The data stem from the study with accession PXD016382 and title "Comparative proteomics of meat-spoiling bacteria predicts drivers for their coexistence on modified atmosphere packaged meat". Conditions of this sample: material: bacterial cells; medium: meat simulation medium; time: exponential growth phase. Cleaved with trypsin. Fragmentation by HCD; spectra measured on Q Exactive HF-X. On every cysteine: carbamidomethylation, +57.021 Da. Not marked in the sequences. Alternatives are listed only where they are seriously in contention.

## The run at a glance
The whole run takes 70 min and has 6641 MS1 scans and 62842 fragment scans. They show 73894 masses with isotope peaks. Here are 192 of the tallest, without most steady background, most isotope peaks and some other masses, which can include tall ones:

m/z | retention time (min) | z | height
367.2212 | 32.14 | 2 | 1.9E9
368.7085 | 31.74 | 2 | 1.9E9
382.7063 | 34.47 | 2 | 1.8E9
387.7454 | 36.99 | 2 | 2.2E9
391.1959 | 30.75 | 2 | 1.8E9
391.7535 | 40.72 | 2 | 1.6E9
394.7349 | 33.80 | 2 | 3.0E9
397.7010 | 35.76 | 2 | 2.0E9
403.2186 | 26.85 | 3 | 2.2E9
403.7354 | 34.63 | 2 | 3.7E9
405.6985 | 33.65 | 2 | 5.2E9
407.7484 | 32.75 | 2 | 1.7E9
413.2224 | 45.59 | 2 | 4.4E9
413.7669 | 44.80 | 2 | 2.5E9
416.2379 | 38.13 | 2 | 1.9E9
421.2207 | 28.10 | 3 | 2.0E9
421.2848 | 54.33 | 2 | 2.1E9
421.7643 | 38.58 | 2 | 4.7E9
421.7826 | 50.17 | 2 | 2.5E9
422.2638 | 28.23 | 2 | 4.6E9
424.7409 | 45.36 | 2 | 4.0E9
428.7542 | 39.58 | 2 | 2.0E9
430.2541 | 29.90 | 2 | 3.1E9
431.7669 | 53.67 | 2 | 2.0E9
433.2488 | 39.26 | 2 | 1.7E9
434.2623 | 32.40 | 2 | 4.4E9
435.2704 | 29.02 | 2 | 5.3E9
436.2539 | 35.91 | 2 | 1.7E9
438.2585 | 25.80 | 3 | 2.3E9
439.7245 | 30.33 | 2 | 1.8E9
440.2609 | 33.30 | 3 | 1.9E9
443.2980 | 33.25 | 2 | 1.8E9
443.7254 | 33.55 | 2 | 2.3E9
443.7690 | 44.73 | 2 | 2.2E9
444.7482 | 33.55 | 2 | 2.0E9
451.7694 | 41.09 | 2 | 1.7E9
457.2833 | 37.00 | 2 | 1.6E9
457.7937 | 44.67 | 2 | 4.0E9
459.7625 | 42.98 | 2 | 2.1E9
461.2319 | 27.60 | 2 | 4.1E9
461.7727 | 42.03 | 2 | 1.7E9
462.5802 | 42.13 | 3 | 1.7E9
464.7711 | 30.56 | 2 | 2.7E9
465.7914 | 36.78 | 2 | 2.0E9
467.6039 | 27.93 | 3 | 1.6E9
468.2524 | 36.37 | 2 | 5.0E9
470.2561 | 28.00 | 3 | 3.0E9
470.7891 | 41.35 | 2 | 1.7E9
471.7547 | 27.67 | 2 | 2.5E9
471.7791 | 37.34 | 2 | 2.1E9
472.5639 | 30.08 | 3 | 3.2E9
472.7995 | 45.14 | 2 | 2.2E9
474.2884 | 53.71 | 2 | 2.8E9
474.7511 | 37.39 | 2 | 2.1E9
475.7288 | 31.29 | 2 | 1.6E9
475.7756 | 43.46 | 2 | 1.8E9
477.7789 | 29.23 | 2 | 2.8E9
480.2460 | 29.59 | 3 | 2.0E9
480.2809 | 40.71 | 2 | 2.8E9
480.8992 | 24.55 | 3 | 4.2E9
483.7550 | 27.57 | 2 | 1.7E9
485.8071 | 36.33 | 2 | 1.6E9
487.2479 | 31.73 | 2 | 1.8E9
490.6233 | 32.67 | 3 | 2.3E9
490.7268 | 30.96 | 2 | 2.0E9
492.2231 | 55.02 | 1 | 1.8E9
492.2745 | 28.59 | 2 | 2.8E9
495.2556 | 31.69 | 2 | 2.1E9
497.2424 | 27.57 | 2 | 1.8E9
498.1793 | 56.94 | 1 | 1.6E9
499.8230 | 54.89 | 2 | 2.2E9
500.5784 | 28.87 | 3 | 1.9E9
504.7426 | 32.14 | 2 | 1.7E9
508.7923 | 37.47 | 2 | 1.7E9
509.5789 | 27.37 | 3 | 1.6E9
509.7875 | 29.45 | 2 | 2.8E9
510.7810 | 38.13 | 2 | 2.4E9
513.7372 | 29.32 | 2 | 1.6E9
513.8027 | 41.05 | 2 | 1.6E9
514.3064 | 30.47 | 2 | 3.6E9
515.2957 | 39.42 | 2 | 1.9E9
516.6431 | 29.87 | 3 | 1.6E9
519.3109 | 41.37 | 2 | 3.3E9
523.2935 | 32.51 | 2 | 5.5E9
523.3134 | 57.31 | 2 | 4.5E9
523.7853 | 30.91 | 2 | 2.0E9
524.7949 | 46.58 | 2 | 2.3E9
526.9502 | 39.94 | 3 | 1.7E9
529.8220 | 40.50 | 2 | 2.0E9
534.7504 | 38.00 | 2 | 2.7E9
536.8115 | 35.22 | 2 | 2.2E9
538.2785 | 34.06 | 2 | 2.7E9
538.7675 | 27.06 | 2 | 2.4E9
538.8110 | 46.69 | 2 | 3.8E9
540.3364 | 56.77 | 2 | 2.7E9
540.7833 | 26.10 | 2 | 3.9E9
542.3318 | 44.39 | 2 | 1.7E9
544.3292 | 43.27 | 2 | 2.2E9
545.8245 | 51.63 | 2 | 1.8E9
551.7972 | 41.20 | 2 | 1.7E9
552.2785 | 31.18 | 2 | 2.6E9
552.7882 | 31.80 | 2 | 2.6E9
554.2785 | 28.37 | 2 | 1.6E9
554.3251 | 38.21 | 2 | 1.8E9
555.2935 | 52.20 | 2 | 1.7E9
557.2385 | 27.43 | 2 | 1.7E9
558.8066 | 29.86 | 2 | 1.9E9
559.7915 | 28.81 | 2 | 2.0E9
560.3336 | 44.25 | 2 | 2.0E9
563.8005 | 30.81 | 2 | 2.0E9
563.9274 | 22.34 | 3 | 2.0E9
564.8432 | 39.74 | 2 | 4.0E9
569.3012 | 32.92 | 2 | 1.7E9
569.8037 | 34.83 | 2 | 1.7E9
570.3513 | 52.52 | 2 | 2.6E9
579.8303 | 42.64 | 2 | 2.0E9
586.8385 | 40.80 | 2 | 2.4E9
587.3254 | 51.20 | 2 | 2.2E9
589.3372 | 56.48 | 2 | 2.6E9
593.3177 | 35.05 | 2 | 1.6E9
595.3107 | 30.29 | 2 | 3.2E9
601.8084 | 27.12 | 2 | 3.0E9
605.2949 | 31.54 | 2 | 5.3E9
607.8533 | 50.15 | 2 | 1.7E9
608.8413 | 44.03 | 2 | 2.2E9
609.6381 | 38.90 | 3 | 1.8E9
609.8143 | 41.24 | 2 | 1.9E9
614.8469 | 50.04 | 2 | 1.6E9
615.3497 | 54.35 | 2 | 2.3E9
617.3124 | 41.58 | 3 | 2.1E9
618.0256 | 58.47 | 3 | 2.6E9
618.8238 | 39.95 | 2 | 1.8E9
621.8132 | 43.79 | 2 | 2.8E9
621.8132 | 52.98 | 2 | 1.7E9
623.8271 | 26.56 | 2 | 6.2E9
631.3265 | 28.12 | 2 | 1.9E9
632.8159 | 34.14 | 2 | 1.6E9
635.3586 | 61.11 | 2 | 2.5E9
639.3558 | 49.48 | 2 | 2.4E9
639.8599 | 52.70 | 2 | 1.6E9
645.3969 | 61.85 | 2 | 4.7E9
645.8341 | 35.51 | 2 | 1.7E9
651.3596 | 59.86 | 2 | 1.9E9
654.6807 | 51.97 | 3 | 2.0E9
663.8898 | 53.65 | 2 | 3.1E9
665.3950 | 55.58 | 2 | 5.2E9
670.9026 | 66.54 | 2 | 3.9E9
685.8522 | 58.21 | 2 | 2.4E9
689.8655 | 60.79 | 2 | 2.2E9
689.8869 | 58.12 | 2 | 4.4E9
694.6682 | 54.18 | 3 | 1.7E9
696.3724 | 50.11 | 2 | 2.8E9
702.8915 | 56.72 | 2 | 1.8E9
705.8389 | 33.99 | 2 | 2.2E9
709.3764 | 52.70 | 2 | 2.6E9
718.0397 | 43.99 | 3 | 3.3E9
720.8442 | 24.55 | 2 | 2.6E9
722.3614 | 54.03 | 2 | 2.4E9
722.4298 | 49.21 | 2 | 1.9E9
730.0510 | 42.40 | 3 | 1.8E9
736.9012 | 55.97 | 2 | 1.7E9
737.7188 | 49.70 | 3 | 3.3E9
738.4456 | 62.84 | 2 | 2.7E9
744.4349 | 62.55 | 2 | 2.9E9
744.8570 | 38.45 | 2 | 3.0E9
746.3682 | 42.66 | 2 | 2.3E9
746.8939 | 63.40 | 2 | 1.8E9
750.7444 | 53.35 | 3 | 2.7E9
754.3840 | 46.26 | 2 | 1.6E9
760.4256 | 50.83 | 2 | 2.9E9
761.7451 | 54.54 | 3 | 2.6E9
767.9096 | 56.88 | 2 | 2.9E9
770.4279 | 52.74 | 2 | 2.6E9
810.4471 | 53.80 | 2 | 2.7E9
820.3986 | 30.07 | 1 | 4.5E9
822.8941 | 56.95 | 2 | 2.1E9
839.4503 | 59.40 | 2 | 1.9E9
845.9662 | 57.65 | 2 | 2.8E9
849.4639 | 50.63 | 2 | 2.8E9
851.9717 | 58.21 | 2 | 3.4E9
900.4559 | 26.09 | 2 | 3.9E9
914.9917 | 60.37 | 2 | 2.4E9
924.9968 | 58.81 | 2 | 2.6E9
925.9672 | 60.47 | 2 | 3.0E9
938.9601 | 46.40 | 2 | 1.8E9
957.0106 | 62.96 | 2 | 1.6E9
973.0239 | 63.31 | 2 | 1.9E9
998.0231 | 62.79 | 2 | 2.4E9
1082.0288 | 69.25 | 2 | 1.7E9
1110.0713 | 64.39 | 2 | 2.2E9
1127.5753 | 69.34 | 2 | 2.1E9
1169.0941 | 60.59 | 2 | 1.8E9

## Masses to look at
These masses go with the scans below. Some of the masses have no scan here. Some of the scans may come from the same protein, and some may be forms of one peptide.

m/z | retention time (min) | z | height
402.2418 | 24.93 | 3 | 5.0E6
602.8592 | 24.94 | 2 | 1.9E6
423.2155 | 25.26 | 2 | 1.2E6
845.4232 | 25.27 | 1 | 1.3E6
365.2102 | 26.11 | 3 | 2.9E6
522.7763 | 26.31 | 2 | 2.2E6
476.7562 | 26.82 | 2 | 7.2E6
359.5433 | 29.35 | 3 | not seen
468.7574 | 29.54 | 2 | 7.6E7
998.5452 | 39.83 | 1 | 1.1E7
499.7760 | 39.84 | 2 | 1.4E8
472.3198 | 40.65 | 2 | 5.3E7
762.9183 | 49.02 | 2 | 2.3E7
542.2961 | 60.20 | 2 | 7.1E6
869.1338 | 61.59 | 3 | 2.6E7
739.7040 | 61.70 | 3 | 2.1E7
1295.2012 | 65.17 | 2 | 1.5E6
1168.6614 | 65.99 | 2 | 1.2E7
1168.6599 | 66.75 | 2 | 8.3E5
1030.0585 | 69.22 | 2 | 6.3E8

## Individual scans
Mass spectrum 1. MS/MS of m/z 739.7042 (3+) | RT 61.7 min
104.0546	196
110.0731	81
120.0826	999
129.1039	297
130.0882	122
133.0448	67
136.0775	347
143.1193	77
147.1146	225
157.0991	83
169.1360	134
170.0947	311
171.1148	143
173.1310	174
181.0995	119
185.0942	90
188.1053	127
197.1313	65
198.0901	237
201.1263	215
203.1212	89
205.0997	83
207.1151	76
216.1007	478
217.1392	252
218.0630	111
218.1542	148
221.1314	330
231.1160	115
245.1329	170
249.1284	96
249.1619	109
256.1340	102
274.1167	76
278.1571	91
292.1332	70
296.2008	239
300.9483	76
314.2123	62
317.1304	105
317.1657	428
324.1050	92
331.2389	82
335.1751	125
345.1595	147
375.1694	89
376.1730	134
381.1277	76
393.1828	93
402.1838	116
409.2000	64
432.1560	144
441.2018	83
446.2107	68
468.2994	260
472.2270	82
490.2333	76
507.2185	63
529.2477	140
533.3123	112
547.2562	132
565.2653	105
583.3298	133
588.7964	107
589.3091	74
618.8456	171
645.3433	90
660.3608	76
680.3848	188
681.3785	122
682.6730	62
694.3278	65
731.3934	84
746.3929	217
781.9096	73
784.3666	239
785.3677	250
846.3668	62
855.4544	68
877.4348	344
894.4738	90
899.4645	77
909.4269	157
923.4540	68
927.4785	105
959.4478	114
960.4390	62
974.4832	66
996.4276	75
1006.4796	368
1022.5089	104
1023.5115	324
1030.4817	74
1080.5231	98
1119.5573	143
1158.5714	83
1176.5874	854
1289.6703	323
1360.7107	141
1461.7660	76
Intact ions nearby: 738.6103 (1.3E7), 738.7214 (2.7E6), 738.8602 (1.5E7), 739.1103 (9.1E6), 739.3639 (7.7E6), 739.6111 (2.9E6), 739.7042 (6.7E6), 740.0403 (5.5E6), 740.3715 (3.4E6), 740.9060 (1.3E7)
Assignments: y1 +K (147.11), y2 +A (218.15), y3 +L (331.24), y4 +H (468.30), y5 +D (583.33), y6 +Y (746.39), y7 +M (877.43), y8 +E (1006.48), y9 +L (1119.56), y10 +G (1176.59), y10(2+) (588.80), y11 +I (1289.67), y11(2+) (645.34), y12 +A (1360.71), y13 +T (1461.77), y14(2+) +T (781.91), y17(2+) +GSF (927.48), b3 +GGT (216.10), y1-18 (129.10), y1-17 (130.09), y2-17 (201.13), y3-17 (314.21), y10-18 (1158.57), b3-18 (198.09), b4-18 (345.16), b5-18 (402.18), b10-18 (909.43), b11-18 (1022.51), a3 (188.11), internal-IG-28 (143.12), internal-IG (171.11), internal-FG (205.10), internal-TF-28 (221.13), internal-TF-18 (231.12), internal-TF (249.13), internal-FGS (292.13), internal-TFGS (393.18), internal-YDHL (529.25), immonium M (104.05), immonium H (110.07), immonium F (120.08), immonium Y (136.08), b11-18 isotope (1023.51)
Match: GGTFGSFTTAIGLEMYDHLAK picked at isotope +1 (near certain)
From: Alpha-glycerophosphate oxidase (RAK27_15370, A0AAW9JXK7)

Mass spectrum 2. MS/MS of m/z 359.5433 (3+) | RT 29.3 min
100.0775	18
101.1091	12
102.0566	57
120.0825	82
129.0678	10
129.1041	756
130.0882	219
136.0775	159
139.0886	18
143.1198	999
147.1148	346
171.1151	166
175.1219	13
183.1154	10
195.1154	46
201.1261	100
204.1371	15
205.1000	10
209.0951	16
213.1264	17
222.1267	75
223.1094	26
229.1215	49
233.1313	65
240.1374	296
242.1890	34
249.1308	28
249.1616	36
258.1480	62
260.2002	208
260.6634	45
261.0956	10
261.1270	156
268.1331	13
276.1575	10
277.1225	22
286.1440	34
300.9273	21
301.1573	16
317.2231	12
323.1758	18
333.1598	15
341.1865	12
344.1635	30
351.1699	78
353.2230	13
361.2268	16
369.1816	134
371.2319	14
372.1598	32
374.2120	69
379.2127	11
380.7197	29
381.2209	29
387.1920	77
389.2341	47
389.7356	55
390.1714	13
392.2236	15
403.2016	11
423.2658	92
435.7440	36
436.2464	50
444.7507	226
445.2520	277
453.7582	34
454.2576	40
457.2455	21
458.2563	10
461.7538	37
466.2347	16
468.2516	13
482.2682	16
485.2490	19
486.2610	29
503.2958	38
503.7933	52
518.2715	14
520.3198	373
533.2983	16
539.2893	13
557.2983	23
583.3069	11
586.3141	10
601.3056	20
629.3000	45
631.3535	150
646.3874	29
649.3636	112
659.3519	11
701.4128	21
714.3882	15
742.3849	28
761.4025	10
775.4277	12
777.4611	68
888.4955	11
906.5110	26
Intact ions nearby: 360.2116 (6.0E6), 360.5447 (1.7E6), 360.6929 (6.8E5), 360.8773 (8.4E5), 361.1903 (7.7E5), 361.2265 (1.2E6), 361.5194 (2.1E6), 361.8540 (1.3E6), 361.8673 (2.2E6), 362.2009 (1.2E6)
Assignments: y1 +K (147.11), y2 +L (260.20), y3 +Y (423.27), y4 +P (520.32), y4(2+) (260.66), y5 +E (649.36), y6 +K (777.46), y6(2+) (389.23), y7 +E (906.51), y7(2+) (453.76), b2 +AV (171.12), b5 +EKE (557.30), y1-18 (129.10), y1-17 (130.09), y2-18 (242.19), y4-17 (503.30), y5-18 (631.35), y6-17(2+) (380.72), y7-18 (888.50), y7-18(2+) (444.75), b5-18 (539.29), b8-17(2+) (457.25), a2 (143.12), internal-VE-28 (201.13), internal-VE (229.12), internal-PY-28 (233.13), internal-EK-18 (240.14), internal-EK (258.15), internal-PY (261.13), internal-EKE-18 (369.18), internal-EPY-18 (372.16), internal-PYL (374.21), internal-EKE (387.19), internal-EPY (390.17), internal-VEKE (486.26), internal-KEPY (518.27), immonium K (101.11), immonium E (102.06), immonium Y (136.08)
Match: AVEKEPYLK (near certain)
From: Alpha-glycerophosphate oxidase (RAK27_15370, A0AAW9JXK7)

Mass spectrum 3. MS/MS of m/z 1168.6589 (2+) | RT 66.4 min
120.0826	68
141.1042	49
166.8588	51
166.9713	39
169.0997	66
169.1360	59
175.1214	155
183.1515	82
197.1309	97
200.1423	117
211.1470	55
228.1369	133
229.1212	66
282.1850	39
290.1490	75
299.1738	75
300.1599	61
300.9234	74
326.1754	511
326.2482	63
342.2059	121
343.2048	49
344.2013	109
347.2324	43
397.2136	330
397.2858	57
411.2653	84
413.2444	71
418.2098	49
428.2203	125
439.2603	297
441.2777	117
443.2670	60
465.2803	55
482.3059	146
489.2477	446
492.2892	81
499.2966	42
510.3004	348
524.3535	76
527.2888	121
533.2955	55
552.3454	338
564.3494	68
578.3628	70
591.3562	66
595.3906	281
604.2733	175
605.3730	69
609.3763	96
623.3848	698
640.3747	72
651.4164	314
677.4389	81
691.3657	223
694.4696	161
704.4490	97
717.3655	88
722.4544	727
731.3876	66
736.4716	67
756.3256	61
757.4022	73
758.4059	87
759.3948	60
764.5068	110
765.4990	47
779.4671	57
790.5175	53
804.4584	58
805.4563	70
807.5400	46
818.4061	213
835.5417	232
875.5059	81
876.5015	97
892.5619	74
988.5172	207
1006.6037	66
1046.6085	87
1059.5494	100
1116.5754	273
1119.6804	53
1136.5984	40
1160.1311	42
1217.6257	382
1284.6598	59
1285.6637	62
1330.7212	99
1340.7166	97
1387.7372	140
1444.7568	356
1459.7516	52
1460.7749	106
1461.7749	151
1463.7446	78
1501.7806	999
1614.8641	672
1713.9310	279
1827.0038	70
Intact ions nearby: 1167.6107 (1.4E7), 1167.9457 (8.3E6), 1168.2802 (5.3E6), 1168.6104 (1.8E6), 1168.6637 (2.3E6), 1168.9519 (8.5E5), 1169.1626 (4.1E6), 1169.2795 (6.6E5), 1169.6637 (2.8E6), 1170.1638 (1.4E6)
Assignments: y1 +R (175.12), y2 +D (290.15), y3 +Q (418.21), y4 +A (489.25), y5 +D (604.27), y6 +L (717.37), y7 +T (818.41), y9 +GI (988.52), y10 +A (1059.55), y11 +G (1116.58), y12 +T (1217.63), y13 +I (1330.72), y14 +G (1387.74), y15 +G (1444.76), y16 +G (1501.78), y17 +I (1614.86), y18 +V (1713.93), y19 +L (1827.00), b2 +AP (169.10), b3 +L (282.19), b4 +D (397.21), b5 +L (510.30), b6 +L (623.38), b7 +V (722.45), b8 +I (835.54), b9 +G (892.56), b11 +GG (1006.60), b12 +I (1119.68), b5-18 (492.29), b6-18 (605.37), b7-18 (704.45), a2 (141.10), a5 (482.31), a6 (595.39), a8 (807.54), internal-PL-28 (183.15), internal-PL (211.15), internal-IGG (228.14), internal-LD (229.12), internal-GAGI (299.17), internal-LDA (300.16), internal-PLD (326.18), internal-LLV (326.25), internal-LDL (342.21), internal-ITGA (343.20), internal-LDAQ (428.22), internal-PLDL (439.26), internal-DLLV (441.28), internal-PLDLL (552.35), internal-PLDLLV (651.42)
Match: APLDLLVIGGGITGAGITLDAQDR (near certain)
From: Alpha-glycerophosphate oxidase (RAK27_15370, A0AAW9JXK7)

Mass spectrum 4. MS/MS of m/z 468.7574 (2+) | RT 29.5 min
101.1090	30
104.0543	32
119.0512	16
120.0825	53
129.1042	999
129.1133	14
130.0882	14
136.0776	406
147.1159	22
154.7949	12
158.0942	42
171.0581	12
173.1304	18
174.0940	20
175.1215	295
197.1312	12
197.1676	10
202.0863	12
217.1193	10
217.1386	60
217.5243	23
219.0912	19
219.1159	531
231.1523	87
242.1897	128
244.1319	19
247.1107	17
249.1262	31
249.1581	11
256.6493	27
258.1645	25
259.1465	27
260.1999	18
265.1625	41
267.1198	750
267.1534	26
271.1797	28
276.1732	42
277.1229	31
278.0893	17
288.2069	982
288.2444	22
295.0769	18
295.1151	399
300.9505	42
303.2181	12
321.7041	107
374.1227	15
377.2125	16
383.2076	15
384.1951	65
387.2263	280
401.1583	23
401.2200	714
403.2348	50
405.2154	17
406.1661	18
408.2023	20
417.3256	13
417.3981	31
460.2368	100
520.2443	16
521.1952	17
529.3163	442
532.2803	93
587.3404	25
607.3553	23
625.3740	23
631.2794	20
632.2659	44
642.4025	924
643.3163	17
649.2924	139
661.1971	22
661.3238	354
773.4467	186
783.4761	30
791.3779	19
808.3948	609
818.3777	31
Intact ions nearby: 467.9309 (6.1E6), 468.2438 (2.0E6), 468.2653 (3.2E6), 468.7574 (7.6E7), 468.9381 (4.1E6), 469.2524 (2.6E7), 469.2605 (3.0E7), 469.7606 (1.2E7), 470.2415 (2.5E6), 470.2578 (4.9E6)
Assignments: y1 +R (175.12), y3 +PE (401.22), y4 +K (529.32), y4(2+) (265.16), y5 +L (642.40), y5(2+) (321.70), y6 +M (773.45), y6(2+) (387.23), b2 +YM (295.12), b3 +L (408.20), y1-17 (158.09), y3-18 (383.21), y3-17 (384.20), y4-17(2+) (256.65), y5-17 (625.37), a2 (267.12), internal-LK (242.19), immonium K (101.11), immonium M (104.05), immonium Y (136.08)
Match: YMLKPER (very likely)
From: Alpha-glycerophosphate oxidase (RAK27_15370, A0AAW9JXK7)
Probable second peptide in the scan: KFEEDIR, charge 2, m/z 468.75; its peaks: b2 (276.17), y2 (288.21), y3 (403.23), y4 (532.28), b5 (649.29), y5 (661.32), y6 (808.39)

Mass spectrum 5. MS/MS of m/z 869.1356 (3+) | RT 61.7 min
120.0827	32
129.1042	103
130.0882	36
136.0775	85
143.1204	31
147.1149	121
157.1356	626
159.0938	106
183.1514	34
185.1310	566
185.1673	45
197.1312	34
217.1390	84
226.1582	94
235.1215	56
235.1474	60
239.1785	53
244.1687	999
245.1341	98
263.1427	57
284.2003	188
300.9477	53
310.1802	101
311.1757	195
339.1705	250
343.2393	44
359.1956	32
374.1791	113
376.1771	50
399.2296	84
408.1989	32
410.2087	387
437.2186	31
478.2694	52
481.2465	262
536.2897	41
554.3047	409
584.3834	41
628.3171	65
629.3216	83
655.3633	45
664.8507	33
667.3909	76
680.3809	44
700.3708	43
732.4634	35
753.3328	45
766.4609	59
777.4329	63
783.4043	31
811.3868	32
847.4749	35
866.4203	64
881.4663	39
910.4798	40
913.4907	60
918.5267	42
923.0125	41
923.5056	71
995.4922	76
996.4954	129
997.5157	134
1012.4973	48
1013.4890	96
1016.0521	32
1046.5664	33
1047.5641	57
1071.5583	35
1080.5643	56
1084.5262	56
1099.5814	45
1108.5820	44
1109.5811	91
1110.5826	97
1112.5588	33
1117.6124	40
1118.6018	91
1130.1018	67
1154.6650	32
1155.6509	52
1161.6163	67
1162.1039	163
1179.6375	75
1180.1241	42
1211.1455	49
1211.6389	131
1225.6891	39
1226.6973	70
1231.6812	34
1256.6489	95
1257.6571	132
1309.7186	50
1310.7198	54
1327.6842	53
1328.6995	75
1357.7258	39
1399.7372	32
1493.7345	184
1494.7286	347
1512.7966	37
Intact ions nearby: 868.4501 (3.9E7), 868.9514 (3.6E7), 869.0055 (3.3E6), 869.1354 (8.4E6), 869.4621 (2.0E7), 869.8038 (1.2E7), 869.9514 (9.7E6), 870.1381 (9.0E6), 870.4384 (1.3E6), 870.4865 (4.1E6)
Assignments: y1 +K (147.11), y2 +Y (310.18), y4 +PF (554.30), y5 +L (667.39), y6 +V (766.46), y7 +M(+15.99) (913.49), y8 +W (1099.58), y10 +PL (1309.72), y10(2+) (655.36), y15(2+) (923.01), y20(2+) (1211.15), b2 +AI (185.13), b3 +V (284.20), y1-18 (129.10), y1-17 (130.09), y18-17(2+) (1071.56), a2 (157.14), internal-VTTP (399.23), internal-PFY (408.20), internal-PHVTT (536.29), immonium F (120.08), immonium Y (136.08), immonium W (159.09), y20(2+) isotope (1211.64), y10 isotope (1310.72)
Match: AIVYENAPHVTTPLWM(+15.99)VLPFYK (near certain)
From: Alpha-glycerophosphate oxidase (RAK27_15370, A0AAW9JXK7)

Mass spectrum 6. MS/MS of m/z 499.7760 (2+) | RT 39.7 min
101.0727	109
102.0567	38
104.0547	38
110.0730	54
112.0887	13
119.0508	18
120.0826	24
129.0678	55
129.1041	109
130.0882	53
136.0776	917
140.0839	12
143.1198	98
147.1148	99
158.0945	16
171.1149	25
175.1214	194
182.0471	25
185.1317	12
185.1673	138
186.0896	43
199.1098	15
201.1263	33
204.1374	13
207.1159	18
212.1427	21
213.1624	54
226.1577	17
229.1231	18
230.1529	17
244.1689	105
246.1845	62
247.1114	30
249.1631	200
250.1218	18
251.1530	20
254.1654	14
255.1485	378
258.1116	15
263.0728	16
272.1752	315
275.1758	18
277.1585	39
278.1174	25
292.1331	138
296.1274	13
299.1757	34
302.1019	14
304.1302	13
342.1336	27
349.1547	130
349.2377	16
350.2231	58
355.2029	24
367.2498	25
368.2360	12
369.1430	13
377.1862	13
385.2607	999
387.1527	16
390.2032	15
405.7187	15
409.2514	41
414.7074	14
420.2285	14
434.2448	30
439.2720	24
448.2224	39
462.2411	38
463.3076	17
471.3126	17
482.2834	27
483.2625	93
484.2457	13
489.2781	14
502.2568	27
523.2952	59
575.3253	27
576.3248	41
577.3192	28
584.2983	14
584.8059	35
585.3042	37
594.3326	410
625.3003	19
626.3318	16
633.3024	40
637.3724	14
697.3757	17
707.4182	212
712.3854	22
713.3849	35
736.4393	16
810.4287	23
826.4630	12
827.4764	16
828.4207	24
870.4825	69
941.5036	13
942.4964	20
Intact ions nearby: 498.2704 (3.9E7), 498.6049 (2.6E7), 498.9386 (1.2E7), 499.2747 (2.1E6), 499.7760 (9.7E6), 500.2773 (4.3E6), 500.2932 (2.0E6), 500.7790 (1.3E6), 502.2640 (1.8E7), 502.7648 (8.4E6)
Assignments: y1 +K (147.11), y2 +V (246.18), y3 +Y (409.25), y4 +N (523.30), y5 +A (594.33), y6 +I (707.42), y7 +Y (870.48), b2 +GA (129.07), b3 +Y (292.13), y1-18 (129.10), y1-17 (130.09), a2 (101.07), internal-IAN (299.18), internal-ANY (349.15), internal-NYV (377.19), internal-ANYV (448.22), internal-YIAN (462.24), immonium Y (136.08)
Match: GAYIANYVK (near certain)
From: Alpha-glycerophosphate oxidase (RAK27_15370, A0AAW9JXK7)

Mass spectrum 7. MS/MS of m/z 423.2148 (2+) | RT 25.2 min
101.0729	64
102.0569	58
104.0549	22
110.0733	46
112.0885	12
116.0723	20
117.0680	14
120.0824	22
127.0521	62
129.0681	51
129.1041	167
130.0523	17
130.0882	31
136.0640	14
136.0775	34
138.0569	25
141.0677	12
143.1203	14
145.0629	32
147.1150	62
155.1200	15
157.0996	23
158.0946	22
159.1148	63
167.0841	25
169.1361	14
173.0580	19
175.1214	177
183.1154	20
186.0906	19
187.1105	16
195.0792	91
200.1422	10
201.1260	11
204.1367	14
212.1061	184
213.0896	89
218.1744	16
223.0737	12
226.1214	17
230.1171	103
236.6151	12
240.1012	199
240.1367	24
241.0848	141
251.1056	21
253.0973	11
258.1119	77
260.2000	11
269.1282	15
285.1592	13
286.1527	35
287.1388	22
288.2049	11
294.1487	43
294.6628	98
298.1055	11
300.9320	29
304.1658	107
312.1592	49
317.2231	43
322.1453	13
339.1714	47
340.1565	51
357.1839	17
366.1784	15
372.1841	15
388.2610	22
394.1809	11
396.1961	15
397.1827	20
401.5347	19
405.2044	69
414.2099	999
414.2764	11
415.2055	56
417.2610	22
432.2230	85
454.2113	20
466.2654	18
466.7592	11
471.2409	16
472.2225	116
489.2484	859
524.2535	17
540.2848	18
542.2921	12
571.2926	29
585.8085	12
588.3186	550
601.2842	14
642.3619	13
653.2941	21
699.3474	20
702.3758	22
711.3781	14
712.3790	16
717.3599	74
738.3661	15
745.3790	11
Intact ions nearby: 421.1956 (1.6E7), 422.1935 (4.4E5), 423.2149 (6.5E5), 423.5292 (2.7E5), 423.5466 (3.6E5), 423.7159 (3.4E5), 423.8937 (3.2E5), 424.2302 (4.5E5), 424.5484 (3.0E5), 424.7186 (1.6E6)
Assignments: y1 +R (175.12), y2 +E (304.17), y3 +Q (432.22), y4 +G (489.25), y5 +V (588.32), y5(2+) (294.66), y6 +E (717.36), b2 +QE (258.11), b3 +V (357.18), y1-17 (158.09), y2-18 (286.15), y2-17 (287.14), y4-18 (471.24), y4-17 (472.22), y4-17(2+) (236.62), y5-17 (571.29), y6-18 (699.35), b2-18 (240.10), b2-17 (241.08), b3-18 (339.17), b3-17 (340.16), b4-18 (396.20), b5-18 (524.25), b6-18 (653.29), a1 (101.07), a2 (230.12), precursor-18(2+) (414.21), internal-VG-28 (129.10), internal-VG (157.10), internal-GQ (186.09), internal-VGQ (285.16), immonium E (102.06), immonium R-17 (112.09)
Match: QEVGQER (near certain)
From: Alpha-glycerophosphate oxidase (RAK27_15370, A0AAW9JXK7)

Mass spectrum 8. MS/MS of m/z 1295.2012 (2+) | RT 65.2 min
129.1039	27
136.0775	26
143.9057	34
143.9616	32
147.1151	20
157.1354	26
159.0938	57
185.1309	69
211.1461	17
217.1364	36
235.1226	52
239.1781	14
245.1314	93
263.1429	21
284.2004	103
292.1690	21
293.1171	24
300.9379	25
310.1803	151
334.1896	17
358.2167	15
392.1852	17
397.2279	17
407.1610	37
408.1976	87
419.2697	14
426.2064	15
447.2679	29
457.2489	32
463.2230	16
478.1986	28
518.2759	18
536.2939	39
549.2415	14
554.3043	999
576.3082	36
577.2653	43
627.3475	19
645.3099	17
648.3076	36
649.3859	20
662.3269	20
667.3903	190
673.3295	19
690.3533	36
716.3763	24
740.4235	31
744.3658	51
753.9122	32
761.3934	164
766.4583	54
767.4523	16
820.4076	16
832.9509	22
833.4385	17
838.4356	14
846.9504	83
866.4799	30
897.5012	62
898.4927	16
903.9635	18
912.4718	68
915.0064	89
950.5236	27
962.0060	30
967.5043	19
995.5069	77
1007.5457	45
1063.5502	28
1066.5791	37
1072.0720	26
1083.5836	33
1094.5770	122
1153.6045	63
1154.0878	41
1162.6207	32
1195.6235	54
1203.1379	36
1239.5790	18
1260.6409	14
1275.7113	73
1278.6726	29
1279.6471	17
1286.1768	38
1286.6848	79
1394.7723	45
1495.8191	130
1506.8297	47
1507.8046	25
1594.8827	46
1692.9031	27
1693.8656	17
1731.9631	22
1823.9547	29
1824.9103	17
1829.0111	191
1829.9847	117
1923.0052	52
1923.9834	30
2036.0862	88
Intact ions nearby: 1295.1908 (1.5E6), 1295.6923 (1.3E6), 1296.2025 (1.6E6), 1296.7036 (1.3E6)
Compared with scan 5, this peptide measures about 16.00 Da lighter. Shared peaks include scan 5's b2, b3, y1, y2, y4, y5 and y6. Moved by the same mass, divided by the ion's charge: that scan's y7 to 897.50, y8 to 1083.58, y15(2+) to 915.01, y20(2+) to 1203.14.
Assignments: y1 +K (147.12), y2 +Y (310.18), y3 +F (457.25), y4 +P (554.30), y5 +L (667.39), y6 +V (766.46), y7 +M (897.50), y8 +W (1083.58), y11 +TPL (1394.77), y12 +T (1495.82), y13 +V (1594.88), y14 +H (1731.96), y14(2+) (866.48), y15 +P (1829.01), y15(2+) (915.01), y16(2+) +A (950.52), y17(2+) +N (1007.55), y18(2+) +E (1072.07), y19(2+) +Y (1153.60), y20(2+) +V (1203.14), b2 +AI (185.13), b3 +V (284.20), b4 +Y (447.27), b5 +E (576.31), b6 +N (690.35), b7 +A (761.39), b9 +PH (995.51), b10 +V (1094.58), b11 +T (1195.62), b14(2+) +TPL (753.91), b15 +W (1692.90), b15(2+) (846.95), b16 +M (1823.95), b16(2+) (912.47), b17 +V (1923.01), b17(2+) (962.01), b18 +L (2036.09), y1-18 (129.10), y2-18 (292.17), y4-18 (536.29), y18-17(2+) (1063.55), b6-17 (673.33), b7-17 (744.37), b12-18 (1278.67), b12-17 (1279.65), b15-17(2+) (838.44), b16-17(2+) (903.96), a2 (157.14), a4 (419.27), a10 (1066.58), precursor-17(2+) (1286.68), internal-PL (211.15), internal-PF-28 (217.14), internal-PH (235.12), internal-PF (245.13), internal-VY (263.14), internal-YE (293.12), internal-PHV (334.19), internal-LPF (358.22), internal-VYE (392.19), internal-PLW (397.23), internal-YEN (407.16), internal-PFY (408.20), internal-YENA (478.20), internal-PLWMVL (740.42), immonium Y (136.08), immonium W (159.09)
Match: AIVYENAPHVTTPLWMVLPFYK (near certain)
From: Alpha-glycerophosphate oxidase (RAK27_15370, A0AAW9JXK7)

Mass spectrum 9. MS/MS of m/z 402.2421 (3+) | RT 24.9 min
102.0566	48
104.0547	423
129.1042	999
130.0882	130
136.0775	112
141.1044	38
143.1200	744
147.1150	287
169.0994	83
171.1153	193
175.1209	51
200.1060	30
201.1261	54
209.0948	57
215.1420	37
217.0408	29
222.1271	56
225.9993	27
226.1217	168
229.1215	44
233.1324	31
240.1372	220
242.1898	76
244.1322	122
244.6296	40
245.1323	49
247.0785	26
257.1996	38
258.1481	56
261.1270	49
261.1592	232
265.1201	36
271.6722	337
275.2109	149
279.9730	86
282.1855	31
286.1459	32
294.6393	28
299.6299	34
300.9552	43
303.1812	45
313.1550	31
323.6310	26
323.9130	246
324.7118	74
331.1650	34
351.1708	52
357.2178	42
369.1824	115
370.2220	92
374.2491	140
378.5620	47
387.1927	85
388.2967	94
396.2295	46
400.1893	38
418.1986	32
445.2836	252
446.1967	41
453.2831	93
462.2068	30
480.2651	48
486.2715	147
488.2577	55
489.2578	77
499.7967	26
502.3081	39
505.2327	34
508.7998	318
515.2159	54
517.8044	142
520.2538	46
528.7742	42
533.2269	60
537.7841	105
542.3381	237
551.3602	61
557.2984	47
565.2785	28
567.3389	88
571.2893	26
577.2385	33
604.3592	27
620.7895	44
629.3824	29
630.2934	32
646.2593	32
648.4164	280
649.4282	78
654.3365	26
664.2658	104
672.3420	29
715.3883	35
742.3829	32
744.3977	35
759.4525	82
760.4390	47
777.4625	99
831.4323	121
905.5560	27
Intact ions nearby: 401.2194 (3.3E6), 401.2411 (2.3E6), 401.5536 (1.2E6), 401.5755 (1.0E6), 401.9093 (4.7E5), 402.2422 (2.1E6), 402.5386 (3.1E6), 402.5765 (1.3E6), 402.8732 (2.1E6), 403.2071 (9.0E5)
Relative to scan 2, this peptide measures about 128.10 Da heavier. The peaks in common include scan 2's b2, b5 and y1. Shifted by that mass, divided by the ion's charge: scan 2's y2 to 388.30 (y3 here), y3 to 551.36 (y4 here), y4 to 648.42 (y5 here), y4(2+) to 324.71 (y5(2+) here), y5 to 777.46 (y6 here).
Assignments: y1 +K (147.12), y2 +K (275.21), y3 +L (388.30), y4 +Y (551.36), y5 +P (648.42), y5(2+) (324.71), y6 +E (777.46), y7 +K (905.56), y7(2+) (453.28), y8(2+) +E (517.80), y9(2+) +V (567.34), y9(3+) (378.56), b2 +AV (171.12), b5 +EKE (557.30), y1-18 (129.10), y1-17 (130.09), y2-18 (257.20), y6-18 (759.45), y6-17 (760.44), y8-18(2+) (508.80), a2 (143.12), internal-VEK (357.22), internal-EKE-18 (369.18), internal-EKE (387.19), internal-PYLK (502.31), immonium E (102.06), immonium Y (136.08)
Match: AVEKEPYLKK (near certain)
From: Alpha-glycerophosphate oxidase (RAK27_15370, A0AAW9JXK7)
Probable second peptide in the scan: MDKSDSPALNK, charge 3, m/z 402.54; its peaks: b2 (247.08), y2 (261.16), y4 (445.28), b4 (462.21), y5 (542.34), b5 (577.24), b6 (664.27), y7 (744.40), y8 (831.43)

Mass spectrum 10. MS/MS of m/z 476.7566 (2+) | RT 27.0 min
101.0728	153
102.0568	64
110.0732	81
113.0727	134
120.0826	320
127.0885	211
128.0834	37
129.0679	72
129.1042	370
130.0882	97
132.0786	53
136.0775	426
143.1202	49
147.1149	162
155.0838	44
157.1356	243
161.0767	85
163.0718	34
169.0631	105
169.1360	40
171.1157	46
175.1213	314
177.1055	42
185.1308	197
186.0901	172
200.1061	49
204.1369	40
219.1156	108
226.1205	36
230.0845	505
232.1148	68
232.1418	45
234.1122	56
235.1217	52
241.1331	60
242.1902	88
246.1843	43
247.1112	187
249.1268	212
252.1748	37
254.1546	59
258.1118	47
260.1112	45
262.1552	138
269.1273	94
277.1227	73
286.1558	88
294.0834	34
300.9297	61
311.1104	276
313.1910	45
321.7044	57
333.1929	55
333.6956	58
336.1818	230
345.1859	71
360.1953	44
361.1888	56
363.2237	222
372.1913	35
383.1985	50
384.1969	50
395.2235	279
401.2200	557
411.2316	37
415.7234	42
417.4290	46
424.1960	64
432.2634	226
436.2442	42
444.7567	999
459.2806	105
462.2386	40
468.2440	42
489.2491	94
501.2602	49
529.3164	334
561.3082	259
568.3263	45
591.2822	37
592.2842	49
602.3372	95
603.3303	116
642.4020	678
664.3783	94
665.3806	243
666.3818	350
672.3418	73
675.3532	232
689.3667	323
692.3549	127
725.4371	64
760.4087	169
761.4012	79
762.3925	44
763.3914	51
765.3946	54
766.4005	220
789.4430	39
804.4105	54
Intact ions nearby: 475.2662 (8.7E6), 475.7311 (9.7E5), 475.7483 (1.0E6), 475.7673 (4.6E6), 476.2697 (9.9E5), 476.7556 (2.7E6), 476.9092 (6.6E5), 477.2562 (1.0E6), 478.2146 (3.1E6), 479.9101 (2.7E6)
Against scan 4, the neutral mass is about 16.00 Da heavier. Recurring here: scan 4's y1, y3, y4, y5 and y5(2+). Shifted by that mass, divided by the ion's charge: scan 4's b2 to 311.11, b3 to 424.20, y6 to 789.44, y6(2+) to 395.22.
Assignments: y1 +R (175.12), y3 +PE (401.22), y4 +K (529.32), y5 +L (642.40), y5(2+) (321.70), y6 +M(+15.99) (789.44), y6(2+) (395.22), b2 +YM(+15.99) (311.11), b3 +L (424.20), y2-18 (286.16), y3-17 (384.20), y5-17(2+) (313.19), y6-64 (725.44), y6-64(2+) (363.22), b2-64 (247.11), b3-64 (360.20), precursor-64(2+) (444.76), precursor-17(2+) (468.24), immonium E (102.06), immonium Y (136.08)
Match: YM(+15.99)LKPER (near certain)
From: Alpha-glycerophosphate oxidase (RAK27_15370, A0AAW9JXK7)

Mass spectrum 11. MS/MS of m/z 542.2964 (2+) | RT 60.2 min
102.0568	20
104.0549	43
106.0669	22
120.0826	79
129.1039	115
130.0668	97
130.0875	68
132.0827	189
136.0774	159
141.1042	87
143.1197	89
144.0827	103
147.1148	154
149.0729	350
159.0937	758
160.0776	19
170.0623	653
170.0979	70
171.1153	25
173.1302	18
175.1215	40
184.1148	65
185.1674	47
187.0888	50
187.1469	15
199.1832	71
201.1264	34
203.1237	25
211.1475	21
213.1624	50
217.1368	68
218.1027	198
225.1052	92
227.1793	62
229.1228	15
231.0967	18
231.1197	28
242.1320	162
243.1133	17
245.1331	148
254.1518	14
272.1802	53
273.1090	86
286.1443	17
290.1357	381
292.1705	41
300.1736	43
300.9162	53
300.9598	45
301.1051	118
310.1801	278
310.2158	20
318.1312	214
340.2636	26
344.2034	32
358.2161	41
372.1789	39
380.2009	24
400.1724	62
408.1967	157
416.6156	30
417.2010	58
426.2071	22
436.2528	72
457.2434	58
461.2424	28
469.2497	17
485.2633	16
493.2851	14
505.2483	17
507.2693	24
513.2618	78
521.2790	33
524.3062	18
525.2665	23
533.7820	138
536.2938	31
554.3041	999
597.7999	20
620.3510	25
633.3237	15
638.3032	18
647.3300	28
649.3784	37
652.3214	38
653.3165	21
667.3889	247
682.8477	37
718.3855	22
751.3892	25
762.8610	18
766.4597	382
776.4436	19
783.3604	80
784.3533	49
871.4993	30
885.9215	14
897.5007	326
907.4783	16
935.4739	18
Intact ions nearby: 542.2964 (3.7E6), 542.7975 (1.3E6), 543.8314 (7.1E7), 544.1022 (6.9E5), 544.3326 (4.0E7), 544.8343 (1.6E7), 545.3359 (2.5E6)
Against scan 8, this peptide measures about 1505.81 Da lighter. The peaks in common include that scan's y1, y2, y4, y5, y6 and y7. Shifted by that mass: that scan's b17 to 417.20 (b3 here).
Assignments: y1 +K (147.11), y2 +Y (310.18), y4 +PF (554.30), y5 +L (667.39), y6 +V (766.46), y7 +M (897.50), b2 +WM (318.13), b3 +V (417.20), y1-18 (129.10), y1-17 (130.09), y2-18 (292.17), y4-18 (536.29), a2 (290.14), precursor-17(2+) (533.78), internal-VL-28 (185.17), internal-MV-28 (203.12), internal-LP (211.15), internal-VL (213.16), internal-PF-28 (217.14), internal-MV (231.12), internal-PF (245.13), internal-VLP (310.22), internal-MVL (344.20), internal-LPF (358.22), internal-PFY (408.20), internal-LPFY (521.28), immonium M (104.05), immonium F (120.08), immonium Y (136.08), immonium W (159.09)
Match: WMVLPFYK (near certain)
From: Alpha-glycerophosphate oxidase (RAK27_15370, A0AAW9JXK7)

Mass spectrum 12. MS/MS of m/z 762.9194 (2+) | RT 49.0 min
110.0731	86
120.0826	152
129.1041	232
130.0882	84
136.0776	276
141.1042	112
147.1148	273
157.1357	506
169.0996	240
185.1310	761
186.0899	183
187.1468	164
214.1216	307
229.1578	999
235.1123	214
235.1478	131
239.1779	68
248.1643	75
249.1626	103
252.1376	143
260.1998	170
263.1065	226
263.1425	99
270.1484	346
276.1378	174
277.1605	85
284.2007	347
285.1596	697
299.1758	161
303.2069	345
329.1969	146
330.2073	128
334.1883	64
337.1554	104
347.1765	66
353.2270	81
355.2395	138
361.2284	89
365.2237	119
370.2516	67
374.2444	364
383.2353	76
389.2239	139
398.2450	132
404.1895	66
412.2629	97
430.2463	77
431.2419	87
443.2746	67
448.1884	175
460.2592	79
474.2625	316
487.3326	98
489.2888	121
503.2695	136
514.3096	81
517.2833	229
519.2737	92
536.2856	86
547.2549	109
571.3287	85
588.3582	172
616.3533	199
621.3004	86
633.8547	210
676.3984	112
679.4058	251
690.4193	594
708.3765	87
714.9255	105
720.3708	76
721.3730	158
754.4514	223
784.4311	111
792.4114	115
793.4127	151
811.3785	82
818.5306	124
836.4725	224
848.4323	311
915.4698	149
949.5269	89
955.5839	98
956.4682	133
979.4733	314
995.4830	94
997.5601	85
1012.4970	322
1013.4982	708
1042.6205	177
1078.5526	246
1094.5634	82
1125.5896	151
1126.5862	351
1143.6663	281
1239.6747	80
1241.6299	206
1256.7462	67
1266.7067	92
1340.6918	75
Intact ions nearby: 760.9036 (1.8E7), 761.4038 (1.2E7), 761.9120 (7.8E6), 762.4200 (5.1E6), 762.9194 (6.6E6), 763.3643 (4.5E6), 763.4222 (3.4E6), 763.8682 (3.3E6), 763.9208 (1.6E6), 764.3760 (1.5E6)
Compared with scan 8, the neutral mass is about 1064.56 Da lighter. The peaks in common include scan 8's b2, b3 and b10. Shifted by that mass: scan 8's y11 to 330.21 (y3 here).
Assignments: y2 +PL (229.16), y3 +T (330.21), y4 +T (431.24), y9 (949.53), y10 +E (1078.55), y11 +Y (1241.63), y11(2+) (621.30), y12 +V (1340.69), b2 +AI (185.13), b3 +V (284.20), b9 (995.48), b10 +V (1094.56), a2 (157.14), internal-PHV (334.19), internal-PHVTT (536.29), immonium H (110.07), immonium Y (136.08)
Match: AIVYENAPHVTTPL (near certain)
From: Alpha-glycerophosphate oxidase (RAK27_15370, A0AAW9JXK7)

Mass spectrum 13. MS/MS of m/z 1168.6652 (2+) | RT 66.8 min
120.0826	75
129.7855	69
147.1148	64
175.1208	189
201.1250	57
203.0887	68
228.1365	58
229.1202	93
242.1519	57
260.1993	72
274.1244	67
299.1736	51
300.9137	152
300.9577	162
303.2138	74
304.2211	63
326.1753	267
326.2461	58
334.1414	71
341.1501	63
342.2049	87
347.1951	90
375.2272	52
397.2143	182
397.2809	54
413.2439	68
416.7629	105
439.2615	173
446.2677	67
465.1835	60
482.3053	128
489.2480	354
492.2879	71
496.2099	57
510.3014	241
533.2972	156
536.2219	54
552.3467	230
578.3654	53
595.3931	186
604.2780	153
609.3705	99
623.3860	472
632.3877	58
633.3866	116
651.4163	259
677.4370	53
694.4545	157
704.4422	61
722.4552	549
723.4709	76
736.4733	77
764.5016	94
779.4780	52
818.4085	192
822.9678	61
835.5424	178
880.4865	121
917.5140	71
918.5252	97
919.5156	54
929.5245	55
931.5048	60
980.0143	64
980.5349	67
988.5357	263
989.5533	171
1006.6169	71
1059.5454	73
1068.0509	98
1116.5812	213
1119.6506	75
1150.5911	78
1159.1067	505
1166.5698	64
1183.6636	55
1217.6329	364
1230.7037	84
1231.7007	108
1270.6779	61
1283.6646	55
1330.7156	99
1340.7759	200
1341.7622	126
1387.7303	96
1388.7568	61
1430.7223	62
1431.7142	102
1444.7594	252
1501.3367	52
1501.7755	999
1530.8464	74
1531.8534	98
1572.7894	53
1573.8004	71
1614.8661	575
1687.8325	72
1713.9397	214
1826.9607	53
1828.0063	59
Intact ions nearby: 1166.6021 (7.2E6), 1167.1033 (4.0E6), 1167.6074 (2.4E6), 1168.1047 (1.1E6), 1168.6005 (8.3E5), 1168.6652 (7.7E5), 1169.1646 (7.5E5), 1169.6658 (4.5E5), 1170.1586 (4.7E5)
Same precursor as scan 3 and at about the same time. Shared peaks include scan 3's y11, y12, y13, y14, y15, y16, y17 and y18.
Assignments: y1 +R (175.12), y4 +AQD (489.25), y5 +D (604.28), y7 +TL (818.41), y8 +I (931.50), y11 +GAG (1116.58), y12 +T (1217.63), y13 +I (1330.72), y14 +G (1387.73), y15 +G (1444.76), y16 +G (1501.78), y17 +I (1614.87), y18 +V (1713.94), b4 (397.21), b5 +L (510.30), b6 +L (623.39), b7 +V (722.46), b8 +I (835.54), b11 +GGG (1006.62), b5-18 (492.29), b7-18 (704.44), a5 (482.31), a6 (595.39), internal-LD-28 (201.13), internal-IGG (228.14), internal-LD (229.12), internal-AGI (242.15), internal-GAGI (299.17), internal-PLD (326.18), internal-LLV (326.25), internal-LDL (342.20), internal-PLDL (439.26), internal-PLDLL (552.35), internal-PLDLLV (651.42)
Match: APLDLLVIGGGITGAGITLDAQDR (near certain)
From: Alpha-glycerophosphate oxidase (RAK27_15370, A0AAW9JXK7)

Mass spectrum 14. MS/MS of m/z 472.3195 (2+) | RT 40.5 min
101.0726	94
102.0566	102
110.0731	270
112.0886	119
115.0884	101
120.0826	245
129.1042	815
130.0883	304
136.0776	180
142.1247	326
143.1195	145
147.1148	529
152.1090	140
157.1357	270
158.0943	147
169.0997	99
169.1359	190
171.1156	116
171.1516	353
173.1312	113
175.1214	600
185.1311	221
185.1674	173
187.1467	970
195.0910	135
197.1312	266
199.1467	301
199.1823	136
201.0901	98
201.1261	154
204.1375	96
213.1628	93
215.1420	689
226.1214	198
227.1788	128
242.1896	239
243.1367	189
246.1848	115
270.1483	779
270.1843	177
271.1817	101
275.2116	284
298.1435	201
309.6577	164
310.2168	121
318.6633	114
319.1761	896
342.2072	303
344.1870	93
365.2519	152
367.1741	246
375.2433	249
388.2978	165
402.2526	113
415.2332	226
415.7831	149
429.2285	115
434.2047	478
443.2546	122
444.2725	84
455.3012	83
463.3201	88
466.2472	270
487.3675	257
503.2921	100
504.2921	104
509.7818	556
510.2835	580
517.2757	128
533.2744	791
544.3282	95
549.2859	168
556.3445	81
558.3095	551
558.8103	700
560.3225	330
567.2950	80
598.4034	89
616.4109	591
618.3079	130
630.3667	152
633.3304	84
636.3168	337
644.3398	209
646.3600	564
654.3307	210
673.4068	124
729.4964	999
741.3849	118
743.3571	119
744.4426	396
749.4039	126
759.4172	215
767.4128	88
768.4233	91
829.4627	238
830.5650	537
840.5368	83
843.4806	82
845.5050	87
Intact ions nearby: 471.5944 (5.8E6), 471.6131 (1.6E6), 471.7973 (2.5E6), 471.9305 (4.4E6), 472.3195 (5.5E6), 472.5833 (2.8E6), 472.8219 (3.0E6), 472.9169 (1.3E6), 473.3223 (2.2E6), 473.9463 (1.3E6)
Assignments: y1 +K (147.11), y2 +K (275.21), y3 +L (388.30), y4 +V (487.37), y5 +E (616.41), y6 +I (729.50), y6(2+) (365.25), b2 +LT (215.14), b5 +IEV (556.34), y1-18 (129.10), y1-17 (130.09), y5-18 (598.40), b2-18 (197.13), b3-18 (310.22), a2 (187.15), internal-IEV (342.21), internal-TIE (344.19), internal-TIEV (443.25), immonium E (102.06)
Match: LTIEVLKK (near certain)
From: Alpha-glycerophosphate oxidase (RAK27_15370, A0AAW9JXK7)

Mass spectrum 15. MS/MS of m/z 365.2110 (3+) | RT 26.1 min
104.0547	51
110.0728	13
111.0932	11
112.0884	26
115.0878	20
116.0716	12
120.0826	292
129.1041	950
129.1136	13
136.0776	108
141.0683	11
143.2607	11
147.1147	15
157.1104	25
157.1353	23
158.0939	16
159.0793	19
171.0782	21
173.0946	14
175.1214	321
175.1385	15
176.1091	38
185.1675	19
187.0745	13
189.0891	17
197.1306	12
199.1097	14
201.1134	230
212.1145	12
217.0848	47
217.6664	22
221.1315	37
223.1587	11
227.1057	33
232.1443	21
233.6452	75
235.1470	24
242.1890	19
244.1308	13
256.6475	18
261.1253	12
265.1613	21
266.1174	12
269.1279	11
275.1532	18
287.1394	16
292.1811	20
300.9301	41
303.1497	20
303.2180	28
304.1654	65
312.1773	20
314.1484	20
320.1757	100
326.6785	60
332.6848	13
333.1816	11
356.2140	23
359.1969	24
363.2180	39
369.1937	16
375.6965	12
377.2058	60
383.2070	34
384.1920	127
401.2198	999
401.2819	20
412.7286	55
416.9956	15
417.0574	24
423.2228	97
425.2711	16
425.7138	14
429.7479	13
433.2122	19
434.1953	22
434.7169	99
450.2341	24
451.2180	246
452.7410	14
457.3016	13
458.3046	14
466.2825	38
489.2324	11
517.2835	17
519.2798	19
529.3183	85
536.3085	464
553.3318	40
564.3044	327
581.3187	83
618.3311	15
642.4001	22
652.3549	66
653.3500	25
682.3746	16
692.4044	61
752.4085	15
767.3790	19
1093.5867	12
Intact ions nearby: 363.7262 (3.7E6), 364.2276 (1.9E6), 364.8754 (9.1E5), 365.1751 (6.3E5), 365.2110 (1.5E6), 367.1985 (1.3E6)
Assignments: y1 +R (175.12), y2 +E (304.17), y3 +P (401.22), y3(2+) (201.11), y4 +K (529.32), y4(2+) (265.16), y5 +L (642.40), b2 +RY (320.18), b3 +M (451.22), b4 +L (564.30), b5 +K (692.40), y1-18 (157.11), y1-17 (158.09), y2-17 (287.14), y3-18 (383.21), y3-17 (384.19), y4-17(2+) (256.65), b2-17 (303.15), b3-18 (433.21), b3-17 (434.20), a1 (129.11), a2 (292.18), a3 (423.22), a4 (536.31), precursor-17(3+) (359.20), internal-PE-28 (199.11), internal-PE (227.11), internal-LK (242.19), immonium M (104.05), immonium R-17 (112.09), immonium Y (136.08)
Match: RYMLKPER picked at isotope +1 (near certain)
From: Alpha-glycerophosphate oxidase (RAK27_15370, A0AAW9JXK7)

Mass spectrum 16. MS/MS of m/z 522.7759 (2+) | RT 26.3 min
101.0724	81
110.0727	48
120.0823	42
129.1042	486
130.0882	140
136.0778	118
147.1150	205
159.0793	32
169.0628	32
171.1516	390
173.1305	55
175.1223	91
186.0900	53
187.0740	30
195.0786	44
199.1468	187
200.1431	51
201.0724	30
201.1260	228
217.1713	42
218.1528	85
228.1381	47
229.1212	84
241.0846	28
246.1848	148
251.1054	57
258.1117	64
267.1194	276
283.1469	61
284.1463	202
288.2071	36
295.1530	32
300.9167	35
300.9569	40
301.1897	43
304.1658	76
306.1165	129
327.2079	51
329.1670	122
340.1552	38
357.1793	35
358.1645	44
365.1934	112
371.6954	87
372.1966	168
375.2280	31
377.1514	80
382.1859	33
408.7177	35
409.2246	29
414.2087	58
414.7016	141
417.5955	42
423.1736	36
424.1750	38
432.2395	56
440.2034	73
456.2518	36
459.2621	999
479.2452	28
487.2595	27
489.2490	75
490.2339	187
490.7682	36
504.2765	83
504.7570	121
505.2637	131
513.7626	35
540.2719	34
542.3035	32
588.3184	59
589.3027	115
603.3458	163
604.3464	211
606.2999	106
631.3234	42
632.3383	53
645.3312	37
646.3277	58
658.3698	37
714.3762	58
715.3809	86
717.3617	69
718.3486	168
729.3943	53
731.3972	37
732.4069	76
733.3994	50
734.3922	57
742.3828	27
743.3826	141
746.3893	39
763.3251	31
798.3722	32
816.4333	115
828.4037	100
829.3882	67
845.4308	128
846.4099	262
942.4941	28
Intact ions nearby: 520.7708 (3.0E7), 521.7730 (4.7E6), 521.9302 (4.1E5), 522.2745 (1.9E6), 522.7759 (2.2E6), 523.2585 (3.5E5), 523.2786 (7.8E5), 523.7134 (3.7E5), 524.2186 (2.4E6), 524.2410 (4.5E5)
Assignments: y1 +R (175.12), y2 +E (304.17), y4 +GQ(+0.98) (490.23), y5 +V (589.30), y5(2+) (295.15), y6 +E (718.35), y7 +Q (846.41), b2 +VV (199.15), b3 +Q (327.21), b4 +E (456.25), y7-18 (828.40), y7-17 (829.39), y7-18(2+) (414.70), a2 (171.15), immonium Q (101.07)
Match: VVQEVGQ(+0.98)ER (very likely)
From: Alpha-glycerophosphate oxidase (RAK27_15370, A0AAW9JXK7)

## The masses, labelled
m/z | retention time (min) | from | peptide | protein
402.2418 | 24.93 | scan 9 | AVEKEPYLKK | Alpha-glycerophosphate oxidase (A0AAW9JXK7)
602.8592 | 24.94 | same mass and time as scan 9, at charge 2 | AVEKEPYLKK | Alpha-glycerophosphate oxidase (A0AAW9JXK7)
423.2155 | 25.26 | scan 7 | QEVGQER | Alpha-glycerophosphate oxidase (A0AAW9JXK7)
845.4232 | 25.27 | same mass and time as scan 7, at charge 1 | QEVGQER | Alpha-glycerophosphate oxidase (A0AAW9JXK7)
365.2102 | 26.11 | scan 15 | RYMLKPER picked at isotope +1 | Alpha-glycerophosphate oxidase (A0AAW9JXK7)
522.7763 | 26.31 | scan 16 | VVQEVGQ(+0.98)ER | Alpha-glycerophosphate oxidase (A0AAW9JXK7)
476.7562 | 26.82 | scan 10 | YM(+15.99)LKPER | Alpha-glycerophosphate oxidase (A0AAW9JXK7)
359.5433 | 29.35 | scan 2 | AVEKEPYLK | Alpha-glycerophosphate oxidase (A0AAW9JXK7)
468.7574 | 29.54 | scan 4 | YMLKPER | Alpha-glycerophosphate oxidase (A0AAW9JXK7)
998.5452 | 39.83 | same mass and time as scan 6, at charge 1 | GAYIANYVK | Alpha-glycerophosphate oxidase (A0AAW9JXK7)
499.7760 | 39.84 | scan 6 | GAYIANYVK | Alpha-glycerophosphate oxidase (A0AAW9JXK7)
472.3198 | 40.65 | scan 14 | LTIEVLKK | Alpha-glycerophosphate oxidase (A0AAW9JXK7)
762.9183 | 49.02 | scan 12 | AIVYENAPHVTTPL | Alpha-glycerophosphate oxidase (A0AAW9JXK7)
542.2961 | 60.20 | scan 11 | WMVLPFYK | Alpha-glycerophosphate oxidase (A0AAW9JXK7)
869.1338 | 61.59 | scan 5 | AIVYENAPHVTTPLWM(+15.99)VLPFYK | Alpha-glycerophosphate oxidase (A0AAW9JXK7)
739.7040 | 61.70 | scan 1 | GGTFGSFTTAIGLEMYDHLAK picked at isotope +1 | Alpha-glycerophosphate oxidase (A0AAW9JXK7)
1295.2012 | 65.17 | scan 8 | AIVYENAPHVTTPLWMVLPFYK | Alpha-glycerophosphate oxidase (A0AAW9JXK7)
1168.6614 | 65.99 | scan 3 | APLDLLVIGGGITGAGITLDAQDR | Alpha-glycerophosphate oxidase (A0AAW9JXK7)
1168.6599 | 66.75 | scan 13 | APLDLLVIGGGITGAGITLDAQDR | Alpha-glycerophosphate oxidase (A0AAW9JXK7)
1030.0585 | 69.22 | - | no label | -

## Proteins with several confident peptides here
- Scans 1, 2, 3, 4, 5, 6, 7, 8, 9, 10, 11, 12, 13, 14, 15 and 16: 13 peptides of Alpha-glycerophosphate oxidase (RAK27_15370, A0AAW9JXK7). These scans cover residues 19-42, 80-131, 138-155, 174-181 and 186-194 of its 550 residues.